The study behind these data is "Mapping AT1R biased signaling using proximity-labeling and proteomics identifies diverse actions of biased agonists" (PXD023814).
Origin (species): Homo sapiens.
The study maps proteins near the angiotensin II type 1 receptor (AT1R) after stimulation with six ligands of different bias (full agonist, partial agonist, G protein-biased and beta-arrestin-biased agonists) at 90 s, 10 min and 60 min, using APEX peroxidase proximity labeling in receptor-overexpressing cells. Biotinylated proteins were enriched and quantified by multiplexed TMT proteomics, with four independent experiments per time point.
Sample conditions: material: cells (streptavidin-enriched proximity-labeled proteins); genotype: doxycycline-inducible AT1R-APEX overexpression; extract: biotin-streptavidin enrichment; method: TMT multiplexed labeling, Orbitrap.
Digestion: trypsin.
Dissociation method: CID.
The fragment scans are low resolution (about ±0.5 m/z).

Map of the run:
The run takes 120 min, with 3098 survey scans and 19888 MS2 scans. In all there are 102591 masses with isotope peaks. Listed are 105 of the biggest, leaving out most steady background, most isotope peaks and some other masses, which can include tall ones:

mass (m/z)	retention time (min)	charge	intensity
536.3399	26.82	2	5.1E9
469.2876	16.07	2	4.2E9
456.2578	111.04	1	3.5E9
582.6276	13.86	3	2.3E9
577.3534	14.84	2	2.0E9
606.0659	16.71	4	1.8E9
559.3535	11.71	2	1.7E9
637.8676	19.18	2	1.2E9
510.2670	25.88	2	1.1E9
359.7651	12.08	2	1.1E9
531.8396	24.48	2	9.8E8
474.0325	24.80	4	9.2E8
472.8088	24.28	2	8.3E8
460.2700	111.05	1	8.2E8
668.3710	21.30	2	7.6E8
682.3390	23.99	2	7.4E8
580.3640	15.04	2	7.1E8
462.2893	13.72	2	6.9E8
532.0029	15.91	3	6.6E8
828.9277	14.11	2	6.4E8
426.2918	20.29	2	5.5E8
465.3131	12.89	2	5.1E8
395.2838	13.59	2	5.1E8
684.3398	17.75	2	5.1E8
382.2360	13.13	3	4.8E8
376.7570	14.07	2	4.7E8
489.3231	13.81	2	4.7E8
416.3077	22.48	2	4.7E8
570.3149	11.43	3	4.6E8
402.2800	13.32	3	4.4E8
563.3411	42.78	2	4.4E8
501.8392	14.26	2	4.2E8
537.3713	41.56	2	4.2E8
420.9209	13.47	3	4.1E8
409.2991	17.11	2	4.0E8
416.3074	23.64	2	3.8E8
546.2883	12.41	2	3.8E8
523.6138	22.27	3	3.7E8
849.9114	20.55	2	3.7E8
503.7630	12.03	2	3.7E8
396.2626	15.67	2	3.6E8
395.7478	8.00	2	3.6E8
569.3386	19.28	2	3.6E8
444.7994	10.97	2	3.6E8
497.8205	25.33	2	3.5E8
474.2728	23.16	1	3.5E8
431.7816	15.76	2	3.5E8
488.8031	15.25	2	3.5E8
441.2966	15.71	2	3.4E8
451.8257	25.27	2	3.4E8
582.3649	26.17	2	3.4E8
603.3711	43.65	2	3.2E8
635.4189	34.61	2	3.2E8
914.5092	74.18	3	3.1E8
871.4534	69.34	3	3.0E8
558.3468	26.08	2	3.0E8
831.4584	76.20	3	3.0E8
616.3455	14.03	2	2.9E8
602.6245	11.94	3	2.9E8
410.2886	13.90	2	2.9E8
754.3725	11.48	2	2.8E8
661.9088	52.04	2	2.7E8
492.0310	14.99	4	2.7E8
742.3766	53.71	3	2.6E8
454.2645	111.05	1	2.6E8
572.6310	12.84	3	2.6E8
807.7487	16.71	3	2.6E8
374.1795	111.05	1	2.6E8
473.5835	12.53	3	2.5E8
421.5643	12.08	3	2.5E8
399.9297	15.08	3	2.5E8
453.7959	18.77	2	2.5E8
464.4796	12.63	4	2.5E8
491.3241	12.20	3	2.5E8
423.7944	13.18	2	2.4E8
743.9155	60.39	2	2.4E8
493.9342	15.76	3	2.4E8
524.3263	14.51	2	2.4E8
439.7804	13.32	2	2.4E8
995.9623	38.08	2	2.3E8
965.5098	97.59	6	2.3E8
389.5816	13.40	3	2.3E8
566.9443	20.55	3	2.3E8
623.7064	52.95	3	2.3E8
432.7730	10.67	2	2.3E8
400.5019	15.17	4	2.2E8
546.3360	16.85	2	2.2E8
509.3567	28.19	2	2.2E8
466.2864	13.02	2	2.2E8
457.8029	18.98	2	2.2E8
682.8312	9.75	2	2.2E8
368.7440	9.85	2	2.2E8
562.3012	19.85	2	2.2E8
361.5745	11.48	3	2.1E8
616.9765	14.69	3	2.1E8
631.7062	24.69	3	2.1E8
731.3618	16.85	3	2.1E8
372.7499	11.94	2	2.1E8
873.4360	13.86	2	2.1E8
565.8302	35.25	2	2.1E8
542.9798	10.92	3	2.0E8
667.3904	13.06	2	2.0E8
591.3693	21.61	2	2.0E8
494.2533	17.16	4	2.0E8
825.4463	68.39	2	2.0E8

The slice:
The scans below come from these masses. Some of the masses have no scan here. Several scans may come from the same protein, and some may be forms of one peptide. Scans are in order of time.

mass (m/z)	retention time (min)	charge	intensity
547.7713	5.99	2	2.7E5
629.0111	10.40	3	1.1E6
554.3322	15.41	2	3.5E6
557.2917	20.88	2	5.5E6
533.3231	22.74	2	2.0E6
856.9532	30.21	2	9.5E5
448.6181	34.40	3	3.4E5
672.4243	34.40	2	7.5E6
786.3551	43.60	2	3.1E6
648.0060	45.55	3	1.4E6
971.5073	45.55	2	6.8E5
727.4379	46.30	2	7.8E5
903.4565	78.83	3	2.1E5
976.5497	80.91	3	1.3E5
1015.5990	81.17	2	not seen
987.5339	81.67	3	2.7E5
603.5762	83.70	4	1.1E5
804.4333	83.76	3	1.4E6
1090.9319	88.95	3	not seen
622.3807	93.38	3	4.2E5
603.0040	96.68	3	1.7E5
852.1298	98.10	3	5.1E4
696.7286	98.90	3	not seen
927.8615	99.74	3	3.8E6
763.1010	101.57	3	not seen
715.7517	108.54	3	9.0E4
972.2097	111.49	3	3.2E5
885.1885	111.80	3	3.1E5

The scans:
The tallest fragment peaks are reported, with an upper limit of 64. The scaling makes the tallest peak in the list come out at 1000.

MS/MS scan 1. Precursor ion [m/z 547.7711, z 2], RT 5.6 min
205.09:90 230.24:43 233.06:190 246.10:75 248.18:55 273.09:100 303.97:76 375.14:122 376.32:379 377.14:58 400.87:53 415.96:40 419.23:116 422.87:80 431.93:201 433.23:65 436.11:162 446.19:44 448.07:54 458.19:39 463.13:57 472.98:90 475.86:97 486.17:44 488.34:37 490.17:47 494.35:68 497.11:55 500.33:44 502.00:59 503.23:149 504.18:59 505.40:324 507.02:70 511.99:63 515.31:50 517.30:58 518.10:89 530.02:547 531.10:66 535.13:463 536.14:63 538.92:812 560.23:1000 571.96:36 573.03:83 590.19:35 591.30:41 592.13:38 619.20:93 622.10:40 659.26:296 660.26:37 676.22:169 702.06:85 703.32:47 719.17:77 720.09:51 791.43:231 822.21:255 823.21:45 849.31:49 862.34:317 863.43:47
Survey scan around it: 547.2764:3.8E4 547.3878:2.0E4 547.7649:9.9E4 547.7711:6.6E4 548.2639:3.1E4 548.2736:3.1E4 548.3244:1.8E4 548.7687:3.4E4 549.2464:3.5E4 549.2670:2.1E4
Ion assignments:
* 303.97 = y2 +ER
* 419.23 = y3 +D
* 619.20 = y5 +AE
* 676.22 = b4
* 791.43 = b5 +D
* 458.19 = b2-H2O
* 538.92 = parent-H2O++
Possible identities:
#1 (tmt)-M(ox)VAEDER [0.75]
#2 (tmt)-AM(ox)EVDER [0.10]
#3 other [0.15]
The evidence is split between these peptides.

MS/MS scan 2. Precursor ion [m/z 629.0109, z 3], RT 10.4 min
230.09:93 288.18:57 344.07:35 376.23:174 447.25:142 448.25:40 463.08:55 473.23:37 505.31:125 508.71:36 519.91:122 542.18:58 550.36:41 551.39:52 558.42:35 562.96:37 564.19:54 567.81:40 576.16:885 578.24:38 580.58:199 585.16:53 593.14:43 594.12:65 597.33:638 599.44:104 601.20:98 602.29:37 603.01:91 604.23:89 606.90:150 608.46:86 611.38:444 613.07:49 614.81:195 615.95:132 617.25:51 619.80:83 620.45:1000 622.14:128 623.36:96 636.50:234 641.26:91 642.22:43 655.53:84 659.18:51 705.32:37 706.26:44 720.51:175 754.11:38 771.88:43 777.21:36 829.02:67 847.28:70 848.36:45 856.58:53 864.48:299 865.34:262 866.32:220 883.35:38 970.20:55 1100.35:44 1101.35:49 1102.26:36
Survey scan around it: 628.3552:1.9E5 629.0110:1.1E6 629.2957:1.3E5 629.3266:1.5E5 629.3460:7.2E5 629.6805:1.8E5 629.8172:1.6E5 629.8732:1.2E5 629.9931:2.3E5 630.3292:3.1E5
Ion assignments:
* 376.23 = y1 +K(tmt)
* 447.25 = y2 +A
* 576.16 = y3 +E
* 705.32 = y4 +E
* 847.28 = y6 +AA
* 614.81 = y10++
* 344.07 = b1 +(tmt)-N
* 519.91 = b8++
* 655.53 = b11++ +AAE
* 641.26 = b4-NH3
* 448.25 = y2 iso1
* 642.22 = b4-NH3 iso1
* 848.36 = y6 iso1
Possible identities:
#1 (tmt)-NTGRPPGEAAEEAK(tmt) [0.98]

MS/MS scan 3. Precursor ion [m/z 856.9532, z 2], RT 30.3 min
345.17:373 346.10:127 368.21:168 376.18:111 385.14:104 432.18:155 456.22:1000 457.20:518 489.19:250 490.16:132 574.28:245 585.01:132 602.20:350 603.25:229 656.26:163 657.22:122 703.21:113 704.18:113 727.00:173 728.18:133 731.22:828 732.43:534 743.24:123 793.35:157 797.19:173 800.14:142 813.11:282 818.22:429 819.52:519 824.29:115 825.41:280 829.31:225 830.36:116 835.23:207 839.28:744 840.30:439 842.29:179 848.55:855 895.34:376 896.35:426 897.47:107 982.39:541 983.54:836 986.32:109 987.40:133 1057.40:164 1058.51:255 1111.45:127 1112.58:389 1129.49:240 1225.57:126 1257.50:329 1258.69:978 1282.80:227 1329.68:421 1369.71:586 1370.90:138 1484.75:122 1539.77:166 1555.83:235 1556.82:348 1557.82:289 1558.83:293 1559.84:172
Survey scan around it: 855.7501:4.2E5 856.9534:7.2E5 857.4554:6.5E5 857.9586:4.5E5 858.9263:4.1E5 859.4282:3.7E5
Ion assignments:
* 385.14 = y3 +PLR
* 456.22 = y4 +A
* 656.26 = y6 +AE
* 895.34 = y9 +PAA
* 982.39 = y10 +S
* 1111.45 = y11 +E
* 345.17 = b1 +(tmt)-D
* 432.18 = b2 +S
* 489.19 = b3 +G
* 602.20 = b4 +L
* 731.22 = b5 +E
* 818.22 = b6 +S
* 986.32 = b8 +PA
* 1057.40 = b9 +A
* 1257.50 = b11 +AE
* 368.21 = y3-NH3
* 574.28 = a4
* 703.21 = a5
Possible identities:
#1 (tmt)-DSGLESPAAAEAPLR [0.99]

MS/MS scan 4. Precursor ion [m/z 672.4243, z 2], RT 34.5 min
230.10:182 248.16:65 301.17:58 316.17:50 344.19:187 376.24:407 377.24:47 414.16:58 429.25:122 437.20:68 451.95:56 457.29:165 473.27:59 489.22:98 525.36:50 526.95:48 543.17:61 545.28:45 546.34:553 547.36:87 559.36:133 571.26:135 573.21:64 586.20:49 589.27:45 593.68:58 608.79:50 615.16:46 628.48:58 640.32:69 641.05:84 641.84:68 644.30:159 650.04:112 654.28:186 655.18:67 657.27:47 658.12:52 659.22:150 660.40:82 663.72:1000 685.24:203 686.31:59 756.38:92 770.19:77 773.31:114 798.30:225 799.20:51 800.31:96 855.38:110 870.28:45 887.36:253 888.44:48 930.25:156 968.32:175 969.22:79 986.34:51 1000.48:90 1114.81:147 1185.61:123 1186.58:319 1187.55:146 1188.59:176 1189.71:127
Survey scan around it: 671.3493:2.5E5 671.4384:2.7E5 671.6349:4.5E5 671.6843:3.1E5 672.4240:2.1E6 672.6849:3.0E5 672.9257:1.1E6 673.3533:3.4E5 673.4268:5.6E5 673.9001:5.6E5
Ion assignments:
* 376.24 = y1 +K(tmt)
* 489.22 = y2 +I
* 546.34 = y3 +G
* 659.22 = y4 +I
* 773.31 = y5 +N
* 887.36 = y6 +N
* 1000.48 = y7 +I
* 344.19 = b1 +(tmt)-N
* 457.29 = b2 +I
* 571.26 = b3 +N
* 685.24 = b4 +N
* 798.30 = b5 +I
* 855.38 = b6 +G
* 968.32 = b7 +I
* 756.38 = y5-NH3
* 316.17 = a1
* 429.25 = a2
* 543.17 = a3
* 657.27 = a4
* 663.72 = parent-H2O++
* 377.24 = y1 iso1
* 547.36 = y3 iso1
* 660.40 = y4 iso1
* 686.31 = b4 iso1
* 799.20 = b5 iso1
* 888.44 = y6 iso1
* 969.22 = b7 iso1
Possible identities:
#1 (tmt)-NINNIGIK(tmt) [0.99]

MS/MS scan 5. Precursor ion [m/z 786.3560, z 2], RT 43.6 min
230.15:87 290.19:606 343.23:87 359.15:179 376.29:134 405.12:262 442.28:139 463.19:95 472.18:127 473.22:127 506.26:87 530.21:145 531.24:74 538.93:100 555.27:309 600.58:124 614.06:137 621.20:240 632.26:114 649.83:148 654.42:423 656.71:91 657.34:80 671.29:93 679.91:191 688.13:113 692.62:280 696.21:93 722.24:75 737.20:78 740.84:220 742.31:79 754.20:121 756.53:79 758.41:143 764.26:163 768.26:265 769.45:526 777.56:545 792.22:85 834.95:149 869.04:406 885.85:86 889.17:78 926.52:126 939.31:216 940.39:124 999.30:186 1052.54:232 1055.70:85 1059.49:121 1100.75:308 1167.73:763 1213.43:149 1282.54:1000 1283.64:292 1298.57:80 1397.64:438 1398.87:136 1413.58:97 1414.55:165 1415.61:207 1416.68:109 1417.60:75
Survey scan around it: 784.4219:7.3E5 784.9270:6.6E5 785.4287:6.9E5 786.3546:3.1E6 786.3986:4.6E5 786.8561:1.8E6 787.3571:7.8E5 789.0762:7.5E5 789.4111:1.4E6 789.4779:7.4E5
Ion assignments:
* 290.19 = y2 +DR
* 405.12 = y3 +D
* 1100.75 = y8
* 1213.43 = y9 +L
* 359.15 = b1 +(tmt)-E
* 472.18 = b2 +L
* 632.26 = b3 +C(cam)
* 792.22 = b4 +C(cam)
* 939.31 = b5 +F
* 1052.54 = b6 +L
* 1167.73 = b7 +D
* 1282.54 = b8 +D
* 1397.64 = b9 +D
* 764.26 = a4
* 777.56 = parent-H2O++
* 1283.64 = b8 iso1
Possible identities:
#1 (tmt)-ELC(cam)C(cam)FLDDDR [0.99]

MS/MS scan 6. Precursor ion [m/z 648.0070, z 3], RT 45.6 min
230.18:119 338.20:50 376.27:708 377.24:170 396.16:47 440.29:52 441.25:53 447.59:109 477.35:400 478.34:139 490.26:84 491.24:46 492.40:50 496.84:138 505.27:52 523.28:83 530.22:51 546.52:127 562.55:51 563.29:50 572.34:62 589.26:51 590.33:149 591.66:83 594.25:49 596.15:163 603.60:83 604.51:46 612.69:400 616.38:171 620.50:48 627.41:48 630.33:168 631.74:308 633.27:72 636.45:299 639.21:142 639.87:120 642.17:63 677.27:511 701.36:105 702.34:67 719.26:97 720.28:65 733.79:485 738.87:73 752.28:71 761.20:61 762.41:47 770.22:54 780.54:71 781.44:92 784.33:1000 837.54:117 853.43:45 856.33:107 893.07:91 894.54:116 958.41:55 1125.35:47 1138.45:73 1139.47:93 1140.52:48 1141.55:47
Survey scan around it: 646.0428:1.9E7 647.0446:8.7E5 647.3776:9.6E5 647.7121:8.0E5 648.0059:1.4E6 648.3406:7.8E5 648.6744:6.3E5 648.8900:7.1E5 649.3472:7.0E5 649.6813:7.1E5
Ion assignments:
* 376.27 = y1 +K(tmt)
* 477.35 = y2 +T
* 590.33 = y3 +L
* 719.26 = y4 +E
* 591.66 = y8++
* 761.20 = b5
* 505.27 = b7++ +TF
* 612.69 = b9++ +DV
* 677.27 = b10++ +E
* 733.79 = b11++ +L
* 784.33 = b12++ +T
* 572.34 = y3-H2O
* 701.36 = y4-H2O
* 642.17 = parent-H2O+++
* 377.24 = y1 iso1
* 478.34 = y2 iso1
Possible identities:
#1 (tmt)-GEESETFDVELTK(tmt) [0.90]

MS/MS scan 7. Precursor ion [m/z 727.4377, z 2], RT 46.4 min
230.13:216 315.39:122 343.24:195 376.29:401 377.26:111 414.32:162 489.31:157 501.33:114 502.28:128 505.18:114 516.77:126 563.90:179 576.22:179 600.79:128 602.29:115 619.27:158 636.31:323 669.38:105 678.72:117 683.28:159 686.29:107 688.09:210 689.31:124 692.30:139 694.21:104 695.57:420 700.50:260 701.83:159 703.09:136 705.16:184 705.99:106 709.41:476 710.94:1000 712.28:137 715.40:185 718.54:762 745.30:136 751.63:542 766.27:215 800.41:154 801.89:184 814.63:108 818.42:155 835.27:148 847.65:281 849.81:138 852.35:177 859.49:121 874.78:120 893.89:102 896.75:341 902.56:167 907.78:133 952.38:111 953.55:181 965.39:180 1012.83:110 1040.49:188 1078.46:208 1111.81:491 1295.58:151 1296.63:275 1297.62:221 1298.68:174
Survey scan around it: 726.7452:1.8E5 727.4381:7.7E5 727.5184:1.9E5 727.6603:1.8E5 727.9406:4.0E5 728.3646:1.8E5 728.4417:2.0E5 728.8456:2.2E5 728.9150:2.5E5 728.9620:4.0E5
Ion assignments:
* 376.29 = y1 +K(tmt)
* 489.31 = y2 +L
* 636.31 = y3 +F
* 852.35 = y5 +SE
* 953.55 = y6 +T
* 1040.49 = y7 +S
* 1111.81 = y8 +A
* 343.24 = b1 +(tmt)-I
* 414.32 = b2 +A
* 501.33 = b3 +S
* 602.29 = b4 +T
* 818.42 = b6 +SE
* 965.39 = b7 +F
* 1078.46 = b8 +L
* 619.27 = y3-NH3
* 800.41 = b6-H2O
* 315.39 = a1
* 718.54 = parent-H2O++
* 377.26 = y1 iso1
Possible identities:
#1 (tmt)-IASTSEFLK(tmt) [0.99]

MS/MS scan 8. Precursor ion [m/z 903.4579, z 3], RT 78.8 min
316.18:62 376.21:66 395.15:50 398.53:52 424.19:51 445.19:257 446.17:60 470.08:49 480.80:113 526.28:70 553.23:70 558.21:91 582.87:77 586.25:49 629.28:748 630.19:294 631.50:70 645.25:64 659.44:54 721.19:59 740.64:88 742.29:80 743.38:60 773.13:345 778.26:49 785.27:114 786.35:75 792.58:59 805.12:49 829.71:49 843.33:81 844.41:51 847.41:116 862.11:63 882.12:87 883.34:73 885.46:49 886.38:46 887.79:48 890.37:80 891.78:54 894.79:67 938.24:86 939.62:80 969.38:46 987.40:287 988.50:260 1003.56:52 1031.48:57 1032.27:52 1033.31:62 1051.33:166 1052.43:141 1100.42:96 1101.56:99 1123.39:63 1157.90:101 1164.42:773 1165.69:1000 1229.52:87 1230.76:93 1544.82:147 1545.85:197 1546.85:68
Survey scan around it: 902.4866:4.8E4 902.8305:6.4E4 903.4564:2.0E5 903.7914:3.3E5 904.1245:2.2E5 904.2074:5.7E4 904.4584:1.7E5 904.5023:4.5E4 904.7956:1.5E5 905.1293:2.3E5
Ion assignments:
* 395.15 = y3 +GYR
* 629.28 = y5 +PH
* 742.29 = y6 +I
* 843.33 = y7 +T
* 987.40 = y9 +SG
* 1100.42 = y10 +I
* 1229.52 = y11 +E
* 1544.82 = y14 +PFA
* 773.13 = y14++
* 553.23 = b2 +(tmt)-YC(cam)
* 721.19 = b4 +PA
* 778.26 = b5 +G
* 938.24 = b6 +C(cam)
* 1051.33 = b7 +L
* 1164.42 = b8 +L
* 740.64 = b11++ +PFA
* 1157.90 = b19++
* 969.38 = y9-H2O
* 1033.31 = b7-H2O
* 1031.48 = b17-H2O++
* 630.19 = y5 iso1
* 844.41 = y7 iso1
* 1052.43 = b7 iso1
Possible identities:
#1 (tmt)-YC(cam)PAGC(cam)LLPFAEISGTIPHGYR [0.99]

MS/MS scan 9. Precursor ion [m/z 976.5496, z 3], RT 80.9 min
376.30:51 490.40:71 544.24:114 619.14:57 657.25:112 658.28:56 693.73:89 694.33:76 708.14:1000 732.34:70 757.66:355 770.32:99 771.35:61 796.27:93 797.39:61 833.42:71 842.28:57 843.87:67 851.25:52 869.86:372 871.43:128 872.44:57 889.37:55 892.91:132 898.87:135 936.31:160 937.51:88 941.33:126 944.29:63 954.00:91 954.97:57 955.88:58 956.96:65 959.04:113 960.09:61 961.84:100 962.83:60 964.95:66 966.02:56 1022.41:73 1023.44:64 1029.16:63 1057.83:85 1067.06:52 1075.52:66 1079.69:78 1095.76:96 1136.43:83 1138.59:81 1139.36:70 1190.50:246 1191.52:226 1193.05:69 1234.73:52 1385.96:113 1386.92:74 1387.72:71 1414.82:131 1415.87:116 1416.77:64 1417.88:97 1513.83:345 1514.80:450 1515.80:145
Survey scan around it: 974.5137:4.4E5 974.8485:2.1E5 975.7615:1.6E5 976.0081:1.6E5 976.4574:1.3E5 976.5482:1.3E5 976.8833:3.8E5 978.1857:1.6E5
Ion assignments:
* 796.27 = y6
* 1022.41 = y8 +PE
* 1190.50 = y10 +PA
* 1513.83 = y13 +PPE
* 936.31 = y14++ +K(tmt)
* 1029.16 = y15++ +W
* 1079.69 = y16++ +T
* 1136.43 = y17++ +L
* 1193.05 = y18++ +L
* 544.24 = b3 +(tmt)-NTV
* 657.25 = b4 +L
* 770.32 = b5 +L
* 871.43 = b6 +T
* 1414.82 = b8 +WK(tmt)
* 869.86 = b11++ +PPE
* 954.00 = b13++ +PA
* 1075.52 = y9-H2O
* 757.66 = y13++ or y17+++
* 658.28 = b4 iso1
* 771.35 = b5 iso1
* 797.39 = y6 iso1
* 872.44 = b6 iso1
* 1191.52 = y10 iso1
* 1415.87 = b8 iso1
Possible identities:
#1 (tmt)-NTVLLTWK(tmt)PPEPAPETPFIYR [0.99]

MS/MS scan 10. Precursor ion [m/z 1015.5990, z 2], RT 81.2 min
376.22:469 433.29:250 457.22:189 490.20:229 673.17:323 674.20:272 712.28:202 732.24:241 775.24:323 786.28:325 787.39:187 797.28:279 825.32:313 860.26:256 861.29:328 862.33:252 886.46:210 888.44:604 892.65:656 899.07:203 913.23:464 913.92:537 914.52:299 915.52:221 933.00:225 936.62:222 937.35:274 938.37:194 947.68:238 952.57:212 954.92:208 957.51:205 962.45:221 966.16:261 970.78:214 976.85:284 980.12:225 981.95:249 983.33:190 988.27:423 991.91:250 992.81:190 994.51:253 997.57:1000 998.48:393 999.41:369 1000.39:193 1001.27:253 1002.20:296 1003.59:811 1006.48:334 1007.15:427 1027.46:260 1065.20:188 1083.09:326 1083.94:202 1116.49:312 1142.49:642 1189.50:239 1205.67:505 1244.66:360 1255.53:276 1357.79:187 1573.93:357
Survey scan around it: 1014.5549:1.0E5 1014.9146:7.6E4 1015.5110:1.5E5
Ion assignments:
* 376.22 = y1 +K(tmt)
* 433.29 = y2 +G
* 775.24 = y6
* 888.44 = y7 +L
* 1003.59 = y8 +D
* 1116.49 = y9 +I
* 1244.66 = y10 +Q
* 1357.79 = y11 +L
* 673.17 = b4
* 786.28 = b5 +L
* 914.52 = b6 +Q
* 1027.46 = b7 +I
* 1142.49 = b8 +D
* 1255.53 = b9 +L
* 886.46 = a6
* 1006.48 = parent-H2O++
* 787.39 = b5 iso1
* 915.52 = b6 iso1
Possible identities:
#1 (tmt)-DISQLQIDLTGALGK(tmt) [0.99]

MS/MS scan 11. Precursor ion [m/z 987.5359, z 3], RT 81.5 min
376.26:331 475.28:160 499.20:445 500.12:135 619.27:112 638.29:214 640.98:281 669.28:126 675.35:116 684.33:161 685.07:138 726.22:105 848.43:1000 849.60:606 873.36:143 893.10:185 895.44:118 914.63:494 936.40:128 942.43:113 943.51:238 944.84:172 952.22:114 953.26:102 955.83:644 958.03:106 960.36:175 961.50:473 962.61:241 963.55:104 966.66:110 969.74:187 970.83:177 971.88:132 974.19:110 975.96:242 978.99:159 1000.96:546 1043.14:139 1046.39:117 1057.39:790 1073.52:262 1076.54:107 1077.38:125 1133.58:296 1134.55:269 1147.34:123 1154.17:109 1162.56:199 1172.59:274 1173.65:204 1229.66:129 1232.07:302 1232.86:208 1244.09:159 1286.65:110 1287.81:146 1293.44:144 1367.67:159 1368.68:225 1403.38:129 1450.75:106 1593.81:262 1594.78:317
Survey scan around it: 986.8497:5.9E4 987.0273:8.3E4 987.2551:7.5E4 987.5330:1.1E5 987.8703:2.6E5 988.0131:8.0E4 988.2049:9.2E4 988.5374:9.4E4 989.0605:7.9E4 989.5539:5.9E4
Ion assignments:
* 376.26 = y1 +K(tmt)
* 475.28 = y2 +V
* 638.29 = y3 +Y
* 848.43 = y5 +PI
* 961.50 = y6 +L
* 1076.54 = y7 +D
* 1133.58 = y8 +G
* 1367.67 = y10 +PH
* 684.33 = y10++
* 895.44 = y15++
* 944.84 = y16++ +V
* 1232.07 = y22++
* 499.20 = b3 +(tmt)-GPD
* 669.28 = b5 +GL
* 726.22 = b6 +G
* 873.36 = b7 +F
* 960.36 = b8 +S
* 1073.52 = b9 +I
* 1172.59 = b10 +V
* 1229.66 = b11 +G
* 1286.65 = b12 +G
* 1593.81 = b15 +YGS
* 914.63 = b17++ +PH
* 1057.39 = b20++ +GDL
* 1162.56 = b22++ +PI
* 1244.09 = b23++ +Y
* 1293.44 = b24++ +V
* 942.43 = b8-H2O
* 1000.96 = y17++ or b19++
* 500.12 = b3 iso1
* 849.60 = y5 iso1
* 962.61 = y6 iso1
* 1134.55 = y8 iso1
* 1173.65 = b10 iso1
* 1594.78 = b15 iso1
Possible identities:
#1 (tmt)-GPDGLGFSIVGGYGSPHGDLPIYVK(tmt) [0.99]

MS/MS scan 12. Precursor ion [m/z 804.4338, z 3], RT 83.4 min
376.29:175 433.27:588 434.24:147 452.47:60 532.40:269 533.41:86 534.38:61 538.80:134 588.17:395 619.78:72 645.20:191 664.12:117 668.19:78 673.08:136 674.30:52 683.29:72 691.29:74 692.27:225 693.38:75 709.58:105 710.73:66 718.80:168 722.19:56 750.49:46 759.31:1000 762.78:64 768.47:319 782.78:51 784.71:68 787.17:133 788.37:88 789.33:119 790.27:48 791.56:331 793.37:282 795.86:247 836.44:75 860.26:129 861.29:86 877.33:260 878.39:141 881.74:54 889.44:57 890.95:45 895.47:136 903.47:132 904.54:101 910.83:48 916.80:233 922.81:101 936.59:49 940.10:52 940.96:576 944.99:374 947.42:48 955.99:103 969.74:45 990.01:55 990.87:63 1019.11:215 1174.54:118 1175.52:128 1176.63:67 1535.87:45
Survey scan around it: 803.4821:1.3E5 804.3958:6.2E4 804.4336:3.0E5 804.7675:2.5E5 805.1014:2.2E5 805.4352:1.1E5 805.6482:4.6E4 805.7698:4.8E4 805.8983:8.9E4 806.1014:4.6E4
Ion assignments:
* 376.29 = y1 +K(tmt)
* 433.27 = y2 +G
* 532.40 = y3 +V
* 692.27 = y4 +C(cam)
* 877.33 = y6 +AN
* 691.29 = b4
* 903.47 = b6 +LV
* 1174.54 = b9 +DGV
* 588.17 = b9++
* 718.80 = b11++ +C(cam)T
* 940.96 = b15++
* 789.33 = y5-NH3
* 709.58 = b11-H2O++
* 795.86 = y13-NH3++ or y13-H2O++
* 860.26 = b14++ or y6-NH3
* 434.24 = y2 iso1
* 533.41 = y3 iso1
* 693.38 = y4 iso1
* 790.27 = y5-NH3 iso1
* 878.39 = y6 iso1
Possible identities:
#1 (tmt)-VSQFLVDGVC(cam)TVANC(cam)VGK(tmt) [0.90]

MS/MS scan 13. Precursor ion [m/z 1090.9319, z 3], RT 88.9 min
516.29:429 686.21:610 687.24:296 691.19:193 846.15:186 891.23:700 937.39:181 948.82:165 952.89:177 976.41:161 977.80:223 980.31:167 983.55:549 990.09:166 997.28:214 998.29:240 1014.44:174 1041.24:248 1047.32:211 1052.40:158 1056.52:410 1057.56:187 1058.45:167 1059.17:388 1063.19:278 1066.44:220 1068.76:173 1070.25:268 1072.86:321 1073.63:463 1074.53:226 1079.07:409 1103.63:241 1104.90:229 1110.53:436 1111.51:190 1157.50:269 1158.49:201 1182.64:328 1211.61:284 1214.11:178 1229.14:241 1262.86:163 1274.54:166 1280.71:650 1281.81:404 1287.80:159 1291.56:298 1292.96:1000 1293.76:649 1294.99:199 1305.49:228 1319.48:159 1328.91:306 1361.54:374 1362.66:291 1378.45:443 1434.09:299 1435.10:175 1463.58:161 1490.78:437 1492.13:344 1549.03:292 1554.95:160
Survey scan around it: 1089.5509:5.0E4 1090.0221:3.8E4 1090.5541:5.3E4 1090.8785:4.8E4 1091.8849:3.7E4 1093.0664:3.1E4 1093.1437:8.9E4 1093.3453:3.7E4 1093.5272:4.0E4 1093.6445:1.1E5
Ion assignments:
* 516.29 = y4
* 686.21 = y6 +AV
* 1057.56 = y9 +N(deam)QQ
* 1305.49 = y11 +FT
* 1362.66 = y12 +G
* 1490.78 = y13 +Q
* 1110.53 = b8
* 1280.71 = b10 +AV
* 891.23 = b15++
* 983.55 = b17++ +QG
* 1229.14 = b21++
* 1292.96 = b22++ +Q
* 1328.91 = b23++ +A
* 1378.45 = b24++ +V
* 1492.13 = b26++ +EV
* 1549.03 = b27++ +L
* 687.24 = y6 iso1
* 1111.51 = b8 iso1
* 1281.81 = b10 iso1
Possible identities:
#1 (tmt)-IQIGDQIIAVDGTNLQGFTN(deam)QQAVEVLR [0.35]
#2 (tmt)-IQIGDQIIAVDGTNLQGFTNQQAVEVLR via the M+1 peak [0.15]
#3 (tmt)-IQIGDQIIAVDGTNLQ(deam)GFTNQQAVEVLR [0.10]
#4 (tmt)-IQIGDQIIAVDGTNLQGFTNQ(deam)QAVEVLR [0.10]
#5 other [0.30]
Either deamidation, or the instrument picked a heavier isotope.

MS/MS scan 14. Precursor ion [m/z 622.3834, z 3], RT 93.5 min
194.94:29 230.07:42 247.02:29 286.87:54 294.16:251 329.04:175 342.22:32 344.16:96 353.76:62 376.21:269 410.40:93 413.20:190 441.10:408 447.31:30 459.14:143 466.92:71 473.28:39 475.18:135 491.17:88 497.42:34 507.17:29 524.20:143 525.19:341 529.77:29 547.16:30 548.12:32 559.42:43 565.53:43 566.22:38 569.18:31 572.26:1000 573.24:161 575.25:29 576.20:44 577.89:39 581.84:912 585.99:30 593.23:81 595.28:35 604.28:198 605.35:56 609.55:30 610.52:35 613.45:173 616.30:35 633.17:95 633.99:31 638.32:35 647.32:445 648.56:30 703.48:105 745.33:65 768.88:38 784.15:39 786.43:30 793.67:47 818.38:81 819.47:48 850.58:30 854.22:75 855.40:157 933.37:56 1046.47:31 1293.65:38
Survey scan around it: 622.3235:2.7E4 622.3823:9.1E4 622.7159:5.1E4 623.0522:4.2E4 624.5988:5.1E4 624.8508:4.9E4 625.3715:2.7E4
Ion assignments:
* 376.21 = y1 +K(tmt)
* 475.18 = y2 +V
* 572.26 = y3 +P
* 703.48 = y4 +M
* 818.38 = y5 +D
* 933.37 = y6 +D
* 1046.47 = y7 +L
* 593.23 = b3 +(tmt)-LLH
* 353.76 = b4++ +L
* 410.40 = b5++ +L
* 581.84 = b8++ +LDD
* 1293.65 = b9 +M
* 647.32 = b9++
* 745.33 = b11++ +PV
* 575.25 = b3-H2O
* 524.20 = b7++ or y7++
* 573.24 = y3 iso1
Possible identities:
#1 (tmt)-LLHLLLDDMPVK(tmt) [0.99]

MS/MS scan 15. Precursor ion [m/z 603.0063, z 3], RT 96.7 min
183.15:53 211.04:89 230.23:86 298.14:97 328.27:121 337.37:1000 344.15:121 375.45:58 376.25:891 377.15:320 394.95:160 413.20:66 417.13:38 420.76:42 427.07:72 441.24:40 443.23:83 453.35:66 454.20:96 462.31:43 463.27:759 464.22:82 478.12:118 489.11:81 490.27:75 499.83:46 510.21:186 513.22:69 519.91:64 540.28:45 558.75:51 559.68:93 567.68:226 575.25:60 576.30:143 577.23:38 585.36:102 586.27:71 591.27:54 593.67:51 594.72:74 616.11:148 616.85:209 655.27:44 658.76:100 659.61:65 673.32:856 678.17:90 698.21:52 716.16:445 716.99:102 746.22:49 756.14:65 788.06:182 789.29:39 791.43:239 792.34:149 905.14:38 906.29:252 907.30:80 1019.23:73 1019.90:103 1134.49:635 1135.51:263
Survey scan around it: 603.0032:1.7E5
Ion assignments:
* 376.25 = y1 +K(tmt)
* 463.27 = y2 +S
* 576.30 = y3 +L
* 673.32 = y4 +P
* 337.37 = y4++
* 394.95 = y5++ +D
* 658.76 = y9++
* 678.17 = b3 +(tmt)-FDW
* 791.43 = b4 +L
* 906.29 = b5 +D
* 454.20 = b5++
* 510.21 = b6++ +L
* 1134.49 = b7 +D
* 567.68 = b7++
* 616.11 = b8++ +P
* 655.27 = y4-H2O
* 499.83 = y7-H2O++
* 558.75 = b7-H2O++
* 716.16 = y10++ or b10++
* 577.23 = y3 iso1
* 792.34 = b4 iso1
* 907.30 = b5 iso1
* 1135.51 = b7 iso1
Possible identities:
#1 (tmt)-FDWLDLDPLSK(tmt) [0.99]

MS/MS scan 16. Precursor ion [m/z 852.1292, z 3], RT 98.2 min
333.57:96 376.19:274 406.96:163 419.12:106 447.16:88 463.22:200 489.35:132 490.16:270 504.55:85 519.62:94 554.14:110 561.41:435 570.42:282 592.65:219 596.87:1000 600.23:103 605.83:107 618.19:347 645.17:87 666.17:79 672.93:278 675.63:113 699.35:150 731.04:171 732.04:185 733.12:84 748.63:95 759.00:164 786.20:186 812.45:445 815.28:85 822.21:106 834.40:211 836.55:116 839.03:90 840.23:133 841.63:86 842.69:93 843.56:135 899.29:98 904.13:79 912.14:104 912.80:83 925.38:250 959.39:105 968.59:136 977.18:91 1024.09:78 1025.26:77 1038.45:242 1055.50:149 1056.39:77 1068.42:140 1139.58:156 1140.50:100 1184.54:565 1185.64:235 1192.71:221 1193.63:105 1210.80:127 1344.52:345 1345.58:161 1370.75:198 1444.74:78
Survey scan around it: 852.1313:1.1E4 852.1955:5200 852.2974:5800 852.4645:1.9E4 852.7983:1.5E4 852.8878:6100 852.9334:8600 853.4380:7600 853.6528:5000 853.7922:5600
Ion assignments:
* 419.12 = y3 +EDR
* 490.16 = y4 +A
* 618.19 = y5 +Q
* 959.39 = y8 +DLI
* 1184.54 = y10 +PQ
* 592.65 = y10++
* 1344.52 = y11 +C(cam)
* 672.93 = y11++
* 759.00 = y13++ +TA
* 815.28 = y14++ +L
* 699.35 = b4
* 812.45 = b5 +I
* 925.38 = b6 +I
* 1038.45 = b7 +L
* 1139.58 = b8 +T
* 1210.80 = b9 +A
* 1370.75 = b10 +C(cam)
* 1068.42 = b17++
* 600.23 = y5-H2O
* 1192.71 = b9-H2O
* 1024.09 = b16-H2O++
* 570.42 = b3 or b8++
* 1140.50 = b8 iso1
* 1185.64 = y10 iso1
* 1345.58 = y11 iso1
Possible identities:
#1 (tmt)-QLVEIILTAC(cam)PQDLIQAEDR [0.99]

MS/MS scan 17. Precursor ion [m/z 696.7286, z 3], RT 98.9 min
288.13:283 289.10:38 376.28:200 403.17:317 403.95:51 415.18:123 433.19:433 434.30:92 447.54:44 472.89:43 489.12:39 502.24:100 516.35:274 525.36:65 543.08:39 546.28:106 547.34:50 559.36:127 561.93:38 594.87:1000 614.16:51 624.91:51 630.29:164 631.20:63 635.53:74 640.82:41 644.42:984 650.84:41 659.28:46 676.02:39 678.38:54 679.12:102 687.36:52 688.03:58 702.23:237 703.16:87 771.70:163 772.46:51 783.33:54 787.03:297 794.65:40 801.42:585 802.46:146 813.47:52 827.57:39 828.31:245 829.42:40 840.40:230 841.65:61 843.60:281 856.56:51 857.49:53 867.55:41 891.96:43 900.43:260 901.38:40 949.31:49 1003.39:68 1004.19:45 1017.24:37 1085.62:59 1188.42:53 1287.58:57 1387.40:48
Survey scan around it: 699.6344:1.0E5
Ion assignments:
* 288.13 = y2 +LR
* 403.17 = y3 +D
* 516.35 = y4 +L
* 702.23 = y5 +W
* 801.42 = y6 +V
* 900.43 = y7 +V
* 1085.62 = y9 +NA
* 624.91 = y10++ +Y
* 630.29 = b4
* 840.40 = b6 +PL
* 1003.39 = b7 +Y
* 502.24 = b7++
* 559.36 = b8++ +N
* 594.87 = b9++ +A
* 1287.58 = b10 +V
* 644.42 = b10++
* 787.03 = b12++ +VW
* 843.60 = b13++ +L
* 783.33 = y6-H2O
* 891.96 = b14-H2O++
* 631.20 = b4 iso1
* 703.16 = y5 iso1
* 802.46 = y6 iso1
* 901.38 = y7 iso1
* 1004.19 = b7 iso1
Possible identities:
#1 (tmt)-ITGEPLYNAVVWLDLR [0.85]
#2 (tmt)-LTGEPLYNAVVWLDLR [0.10]
The sequence fits with Ile and with Leu.

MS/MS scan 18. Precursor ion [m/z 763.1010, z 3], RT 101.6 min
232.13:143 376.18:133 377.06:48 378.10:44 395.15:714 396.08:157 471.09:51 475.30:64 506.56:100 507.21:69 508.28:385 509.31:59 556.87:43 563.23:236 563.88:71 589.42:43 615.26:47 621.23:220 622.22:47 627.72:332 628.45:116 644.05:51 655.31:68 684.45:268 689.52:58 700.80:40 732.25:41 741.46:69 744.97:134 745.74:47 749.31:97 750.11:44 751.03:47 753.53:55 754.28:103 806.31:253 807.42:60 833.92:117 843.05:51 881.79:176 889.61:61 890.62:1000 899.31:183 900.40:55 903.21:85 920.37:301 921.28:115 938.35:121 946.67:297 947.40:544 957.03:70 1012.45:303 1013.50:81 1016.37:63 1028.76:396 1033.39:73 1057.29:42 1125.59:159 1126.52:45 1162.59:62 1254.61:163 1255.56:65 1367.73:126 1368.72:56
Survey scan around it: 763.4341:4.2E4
Ion assignments:
* 232.13 = y2 +GR
* 395.15 = y3 +Y
* 508.28 = y4 +L
* 621.23 = y5 +I
* 749.31 = y6 +Q
* 806.31 = y7 +G
* 920.37 = y8 +N
* 1033.39 = y9 +I
* 1162.59 = y10 +E
* 471.09 = b2 +(tmt)-LQ
* 655.31 = b4 +IA
* 899.31 = b6 +DE
* 1012.45 = b7 +L
* 1125.59 = b8 +L
* 563.23 = b8++
* 1254.61 = b9 +E
* 627.72 = b9++
* 1367.73 = b10 +I
* 684.45 = b10++
* 741.46 = b11++ +N
* 833.92 = b13++ +GQ
* 890.62 = b14++ +I
* 947.40 = b15++ +L
* 1028.76 = b16++ +Y
* 396.08 = y3 iso1
* 509.31 = y4 iso1
* 622.22 = y5 iso1
* 750.11 = y6 iso1
* 807.42 = y7 iso1
* 900.40 = b6 iso1
* 921.28 = y8 iso1
* 1013.50 = b7 iso1
* 1126.52 = b8 iso1
* 1255.56 = b9 iso1
* 1368.72 = b10 iso1
Possible identities:
#1 (tmt)-LQIADELLEINGQILYGR [0.99]

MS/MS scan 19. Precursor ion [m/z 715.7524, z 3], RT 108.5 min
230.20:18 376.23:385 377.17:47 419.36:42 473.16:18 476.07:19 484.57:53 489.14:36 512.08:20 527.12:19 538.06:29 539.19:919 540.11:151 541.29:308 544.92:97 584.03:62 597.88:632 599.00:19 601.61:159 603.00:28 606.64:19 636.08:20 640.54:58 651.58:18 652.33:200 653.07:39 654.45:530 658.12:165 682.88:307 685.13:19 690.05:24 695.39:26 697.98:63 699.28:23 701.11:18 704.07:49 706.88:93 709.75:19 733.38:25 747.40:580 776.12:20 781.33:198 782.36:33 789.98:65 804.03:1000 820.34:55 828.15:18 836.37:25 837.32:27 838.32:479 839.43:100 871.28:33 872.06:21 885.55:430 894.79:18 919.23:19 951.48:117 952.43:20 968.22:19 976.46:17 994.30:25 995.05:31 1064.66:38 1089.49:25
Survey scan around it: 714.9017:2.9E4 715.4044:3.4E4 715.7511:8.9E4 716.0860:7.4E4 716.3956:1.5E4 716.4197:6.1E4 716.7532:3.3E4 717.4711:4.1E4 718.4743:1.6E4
Ion assignments:
* 376.23 = y1 +K(tmt)
* 539.19 = y2 +Y
* 652.33 = y3 +L
* 781.33 = y4 +E
* 838.32 = y5 +G
* 951.48 = y6 +I
* 1064.66 = y7 +L
* 837.32 = b5
* 541.29 = b7++ +ML
* 597.88 = b8++ +L
* 654.45 = b9++ +I
* 682.88 = b10++ +G
* 747.40 = b11++ +E
* 804.03 = b12++ +L
* 885.55 = b13++ +Y
* 377.17 = y1 iso1
* 540.11 = y2 iso1
* 782.36 = y4 iso1
* 839.43 = y5 iso1
* 952.43 = y6 iso1
Possible identities:
#1 (tmt)-DLEHLMLLIGELYK(tmt) [0.99]

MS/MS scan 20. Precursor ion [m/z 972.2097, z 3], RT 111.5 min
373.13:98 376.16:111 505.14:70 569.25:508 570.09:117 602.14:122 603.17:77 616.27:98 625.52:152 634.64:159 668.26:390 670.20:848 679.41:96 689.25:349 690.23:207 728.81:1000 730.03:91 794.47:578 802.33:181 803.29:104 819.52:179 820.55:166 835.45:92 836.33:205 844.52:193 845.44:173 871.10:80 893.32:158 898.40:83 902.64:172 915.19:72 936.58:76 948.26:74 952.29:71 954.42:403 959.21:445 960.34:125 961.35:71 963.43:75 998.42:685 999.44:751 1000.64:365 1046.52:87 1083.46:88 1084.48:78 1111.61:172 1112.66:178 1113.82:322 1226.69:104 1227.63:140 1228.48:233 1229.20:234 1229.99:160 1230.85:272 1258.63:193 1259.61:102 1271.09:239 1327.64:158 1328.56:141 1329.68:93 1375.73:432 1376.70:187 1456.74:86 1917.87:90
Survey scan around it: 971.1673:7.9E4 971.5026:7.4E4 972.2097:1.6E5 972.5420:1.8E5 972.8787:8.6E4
Ion assignments: -
Possible identities: unknown

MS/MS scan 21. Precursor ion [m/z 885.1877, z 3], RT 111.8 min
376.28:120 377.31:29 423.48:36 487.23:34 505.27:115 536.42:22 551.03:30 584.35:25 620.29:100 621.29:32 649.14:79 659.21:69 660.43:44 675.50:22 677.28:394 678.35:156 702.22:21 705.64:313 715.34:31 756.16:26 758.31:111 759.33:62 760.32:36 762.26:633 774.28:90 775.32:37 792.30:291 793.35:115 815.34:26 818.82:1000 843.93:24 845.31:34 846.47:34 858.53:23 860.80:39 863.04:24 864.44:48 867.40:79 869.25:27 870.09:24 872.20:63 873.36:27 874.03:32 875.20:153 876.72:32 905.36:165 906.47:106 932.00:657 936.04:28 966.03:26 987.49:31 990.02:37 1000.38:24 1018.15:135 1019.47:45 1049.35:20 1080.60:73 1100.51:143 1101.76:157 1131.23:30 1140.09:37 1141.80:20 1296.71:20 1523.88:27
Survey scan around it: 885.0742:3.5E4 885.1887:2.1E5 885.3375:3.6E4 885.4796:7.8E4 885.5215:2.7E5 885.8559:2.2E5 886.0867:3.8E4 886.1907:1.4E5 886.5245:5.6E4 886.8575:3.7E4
Ion assignments:
* 376.28 = y1 +K(tmt)
* 505.27 = y2 +E
* 620.29 = y3 +D
* 677.28 = y4 +G
* 792.30 = y5 +D
* 905.36 = y6 +I
* 702.22 = b6
* 987.49 = b9 +GID
* 1100.51 = b10 +I
* 1296.71 = b12 +PV
* 705.64 = b13++ +L
* 762.26 = b14++ +L
* 818.82 = b15++ +L
* 875.20 = b16++ +L
* 932.00 = b17++ +I
* 659.21 = y4-H2O
* 774.28 = y5-H2O
* 1000.38 = y7-H2O
* 377.31 = y1 iso1
* 621.29 = y3 iso1
* 678.35 = y4 iso1
* 793.35 = y5 iso1
* 906.47 = y6 iso1
Possible identities:
#1 (tmt)-TGVGGTGIDIPVLLLLIDGDEK(tmt) [0.99]

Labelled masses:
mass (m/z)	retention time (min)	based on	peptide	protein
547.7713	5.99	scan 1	(tmt)-M(ox)VAEDER (uncertain)	MON2, if the peptide is right
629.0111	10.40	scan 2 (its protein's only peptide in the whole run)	(tmt)-NTGRPPGEAAEEAK(tmt)	HECA (rests on one peptide)
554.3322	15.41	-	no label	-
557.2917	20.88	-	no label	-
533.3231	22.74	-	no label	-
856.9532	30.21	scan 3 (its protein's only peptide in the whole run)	(tmt)-DSGLESPAAAEAPLR	MINDY2 (rests on one peptide)
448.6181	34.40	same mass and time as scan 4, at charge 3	(tmt)-NINNIGIK(tmt)	SPART
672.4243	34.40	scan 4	(tmt)-NINNIGIK(tmt)	SPART
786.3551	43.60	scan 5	(tmt)-ELC(cam)C(cam)FLDDDR	CCDC85C
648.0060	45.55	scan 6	(tmt)-GEESETFDVELTK(tmt)	MPDZ
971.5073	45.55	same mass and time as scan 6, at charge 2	(tmt)-GEESETFDVELTK(tmt)	MPDZ
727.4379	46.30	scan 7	(tmt)-IASTSEFLK(tmt)	PIK3C2A
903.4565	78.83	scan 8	(tmt)-YC(cam)PAGC(cam)LLPFAEISGTIPHGYR	DCBLD2
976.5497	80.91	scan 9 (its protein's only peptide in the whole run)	(tmt)-NTVLLTWK(tmt)PPEPAPETPFIYR	OBSL1 (rests on one peptide)
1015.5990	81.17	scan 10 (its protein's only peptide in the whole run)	(tmt)-DISQLQIDLTGALGK(tmt)	TTC27 (rests on one peptide)
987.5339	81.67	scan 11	(tmt)-GPDGLGFSIVGGYGSPHGDLPIYVK(tmt)	MPDZ
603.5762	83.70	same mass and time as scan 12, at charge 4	(tmt)-VSQFLVDGVC(cam)TVANC(cam)VGK(tmt)	SPART
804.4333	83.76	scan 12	(tmt)-VSQFLVDGVC(cam)TVANC(cam)VGK(tmt)	SPART
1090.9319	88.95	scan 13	(tmt)-IQIGDQIIAVDGTNLQGFTN(deam)QQAVEVLR (only a guess)	MPDZ, if the peptide is right
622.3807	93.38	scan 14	(tmt)-LLHLLLDDMPVK(tmt)	NUP205
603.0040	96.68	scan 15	(tmt)-FDWLDLDPLSK(tmt)	PIK3C2A
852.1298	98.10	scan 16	(tmt)-QLVEIILTAC(cam)PQDLIQAEDR	NUP205
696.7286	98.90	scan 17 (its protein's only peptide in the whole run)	(tmt)-ITGEPLYNAVVWLDLR	GK3 (or a close relative) (rests on one peptide)
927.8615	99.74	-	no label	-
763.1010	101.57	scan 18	(tmt)-LQIADELLEINGQILYGR	MPDZ
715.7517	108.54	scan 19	(tmt)-DLEHLMLLIGELYK(tmt)	NUP205
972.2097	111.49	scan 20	no label	-
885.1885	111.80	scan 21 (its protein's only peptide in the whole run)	(tmt)-TGVGGTGIDIPVLLLLIDGDEK(tmt)	TRPM4 (rests on one peptide)

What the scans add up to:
- Scans 4 and 12: 2 peptides of Spartin (SPART, Q8N0X7). These scans cover residues 490-507 and 603-610 of its 666 residues.
- Scans 6, 11 and 18: 3 peptides of Multiple PDZ domain protein (MPDZ, O75970). These scans cover residues 370-382, 1392-1409 and 1993-2017 of its 2070 residues. Scan 13 may belong here too.
- Scans 7 and 15: 2 peptides of Phosphatidylinositol 4-phosphate 3-kinase C2 domain-containing subunit alpha (PIK3C2A, O00443). These scans cover residues 230-238 and 268-278 of its 1686 residues.
- Scans 14, 16 and 19: 3 peptides of Nuclear pore complex protein Nup205 (NUP205, Q92621). These scans cover residues 438-451, 1139-1150 and 1288-1307 of its 2012 residues.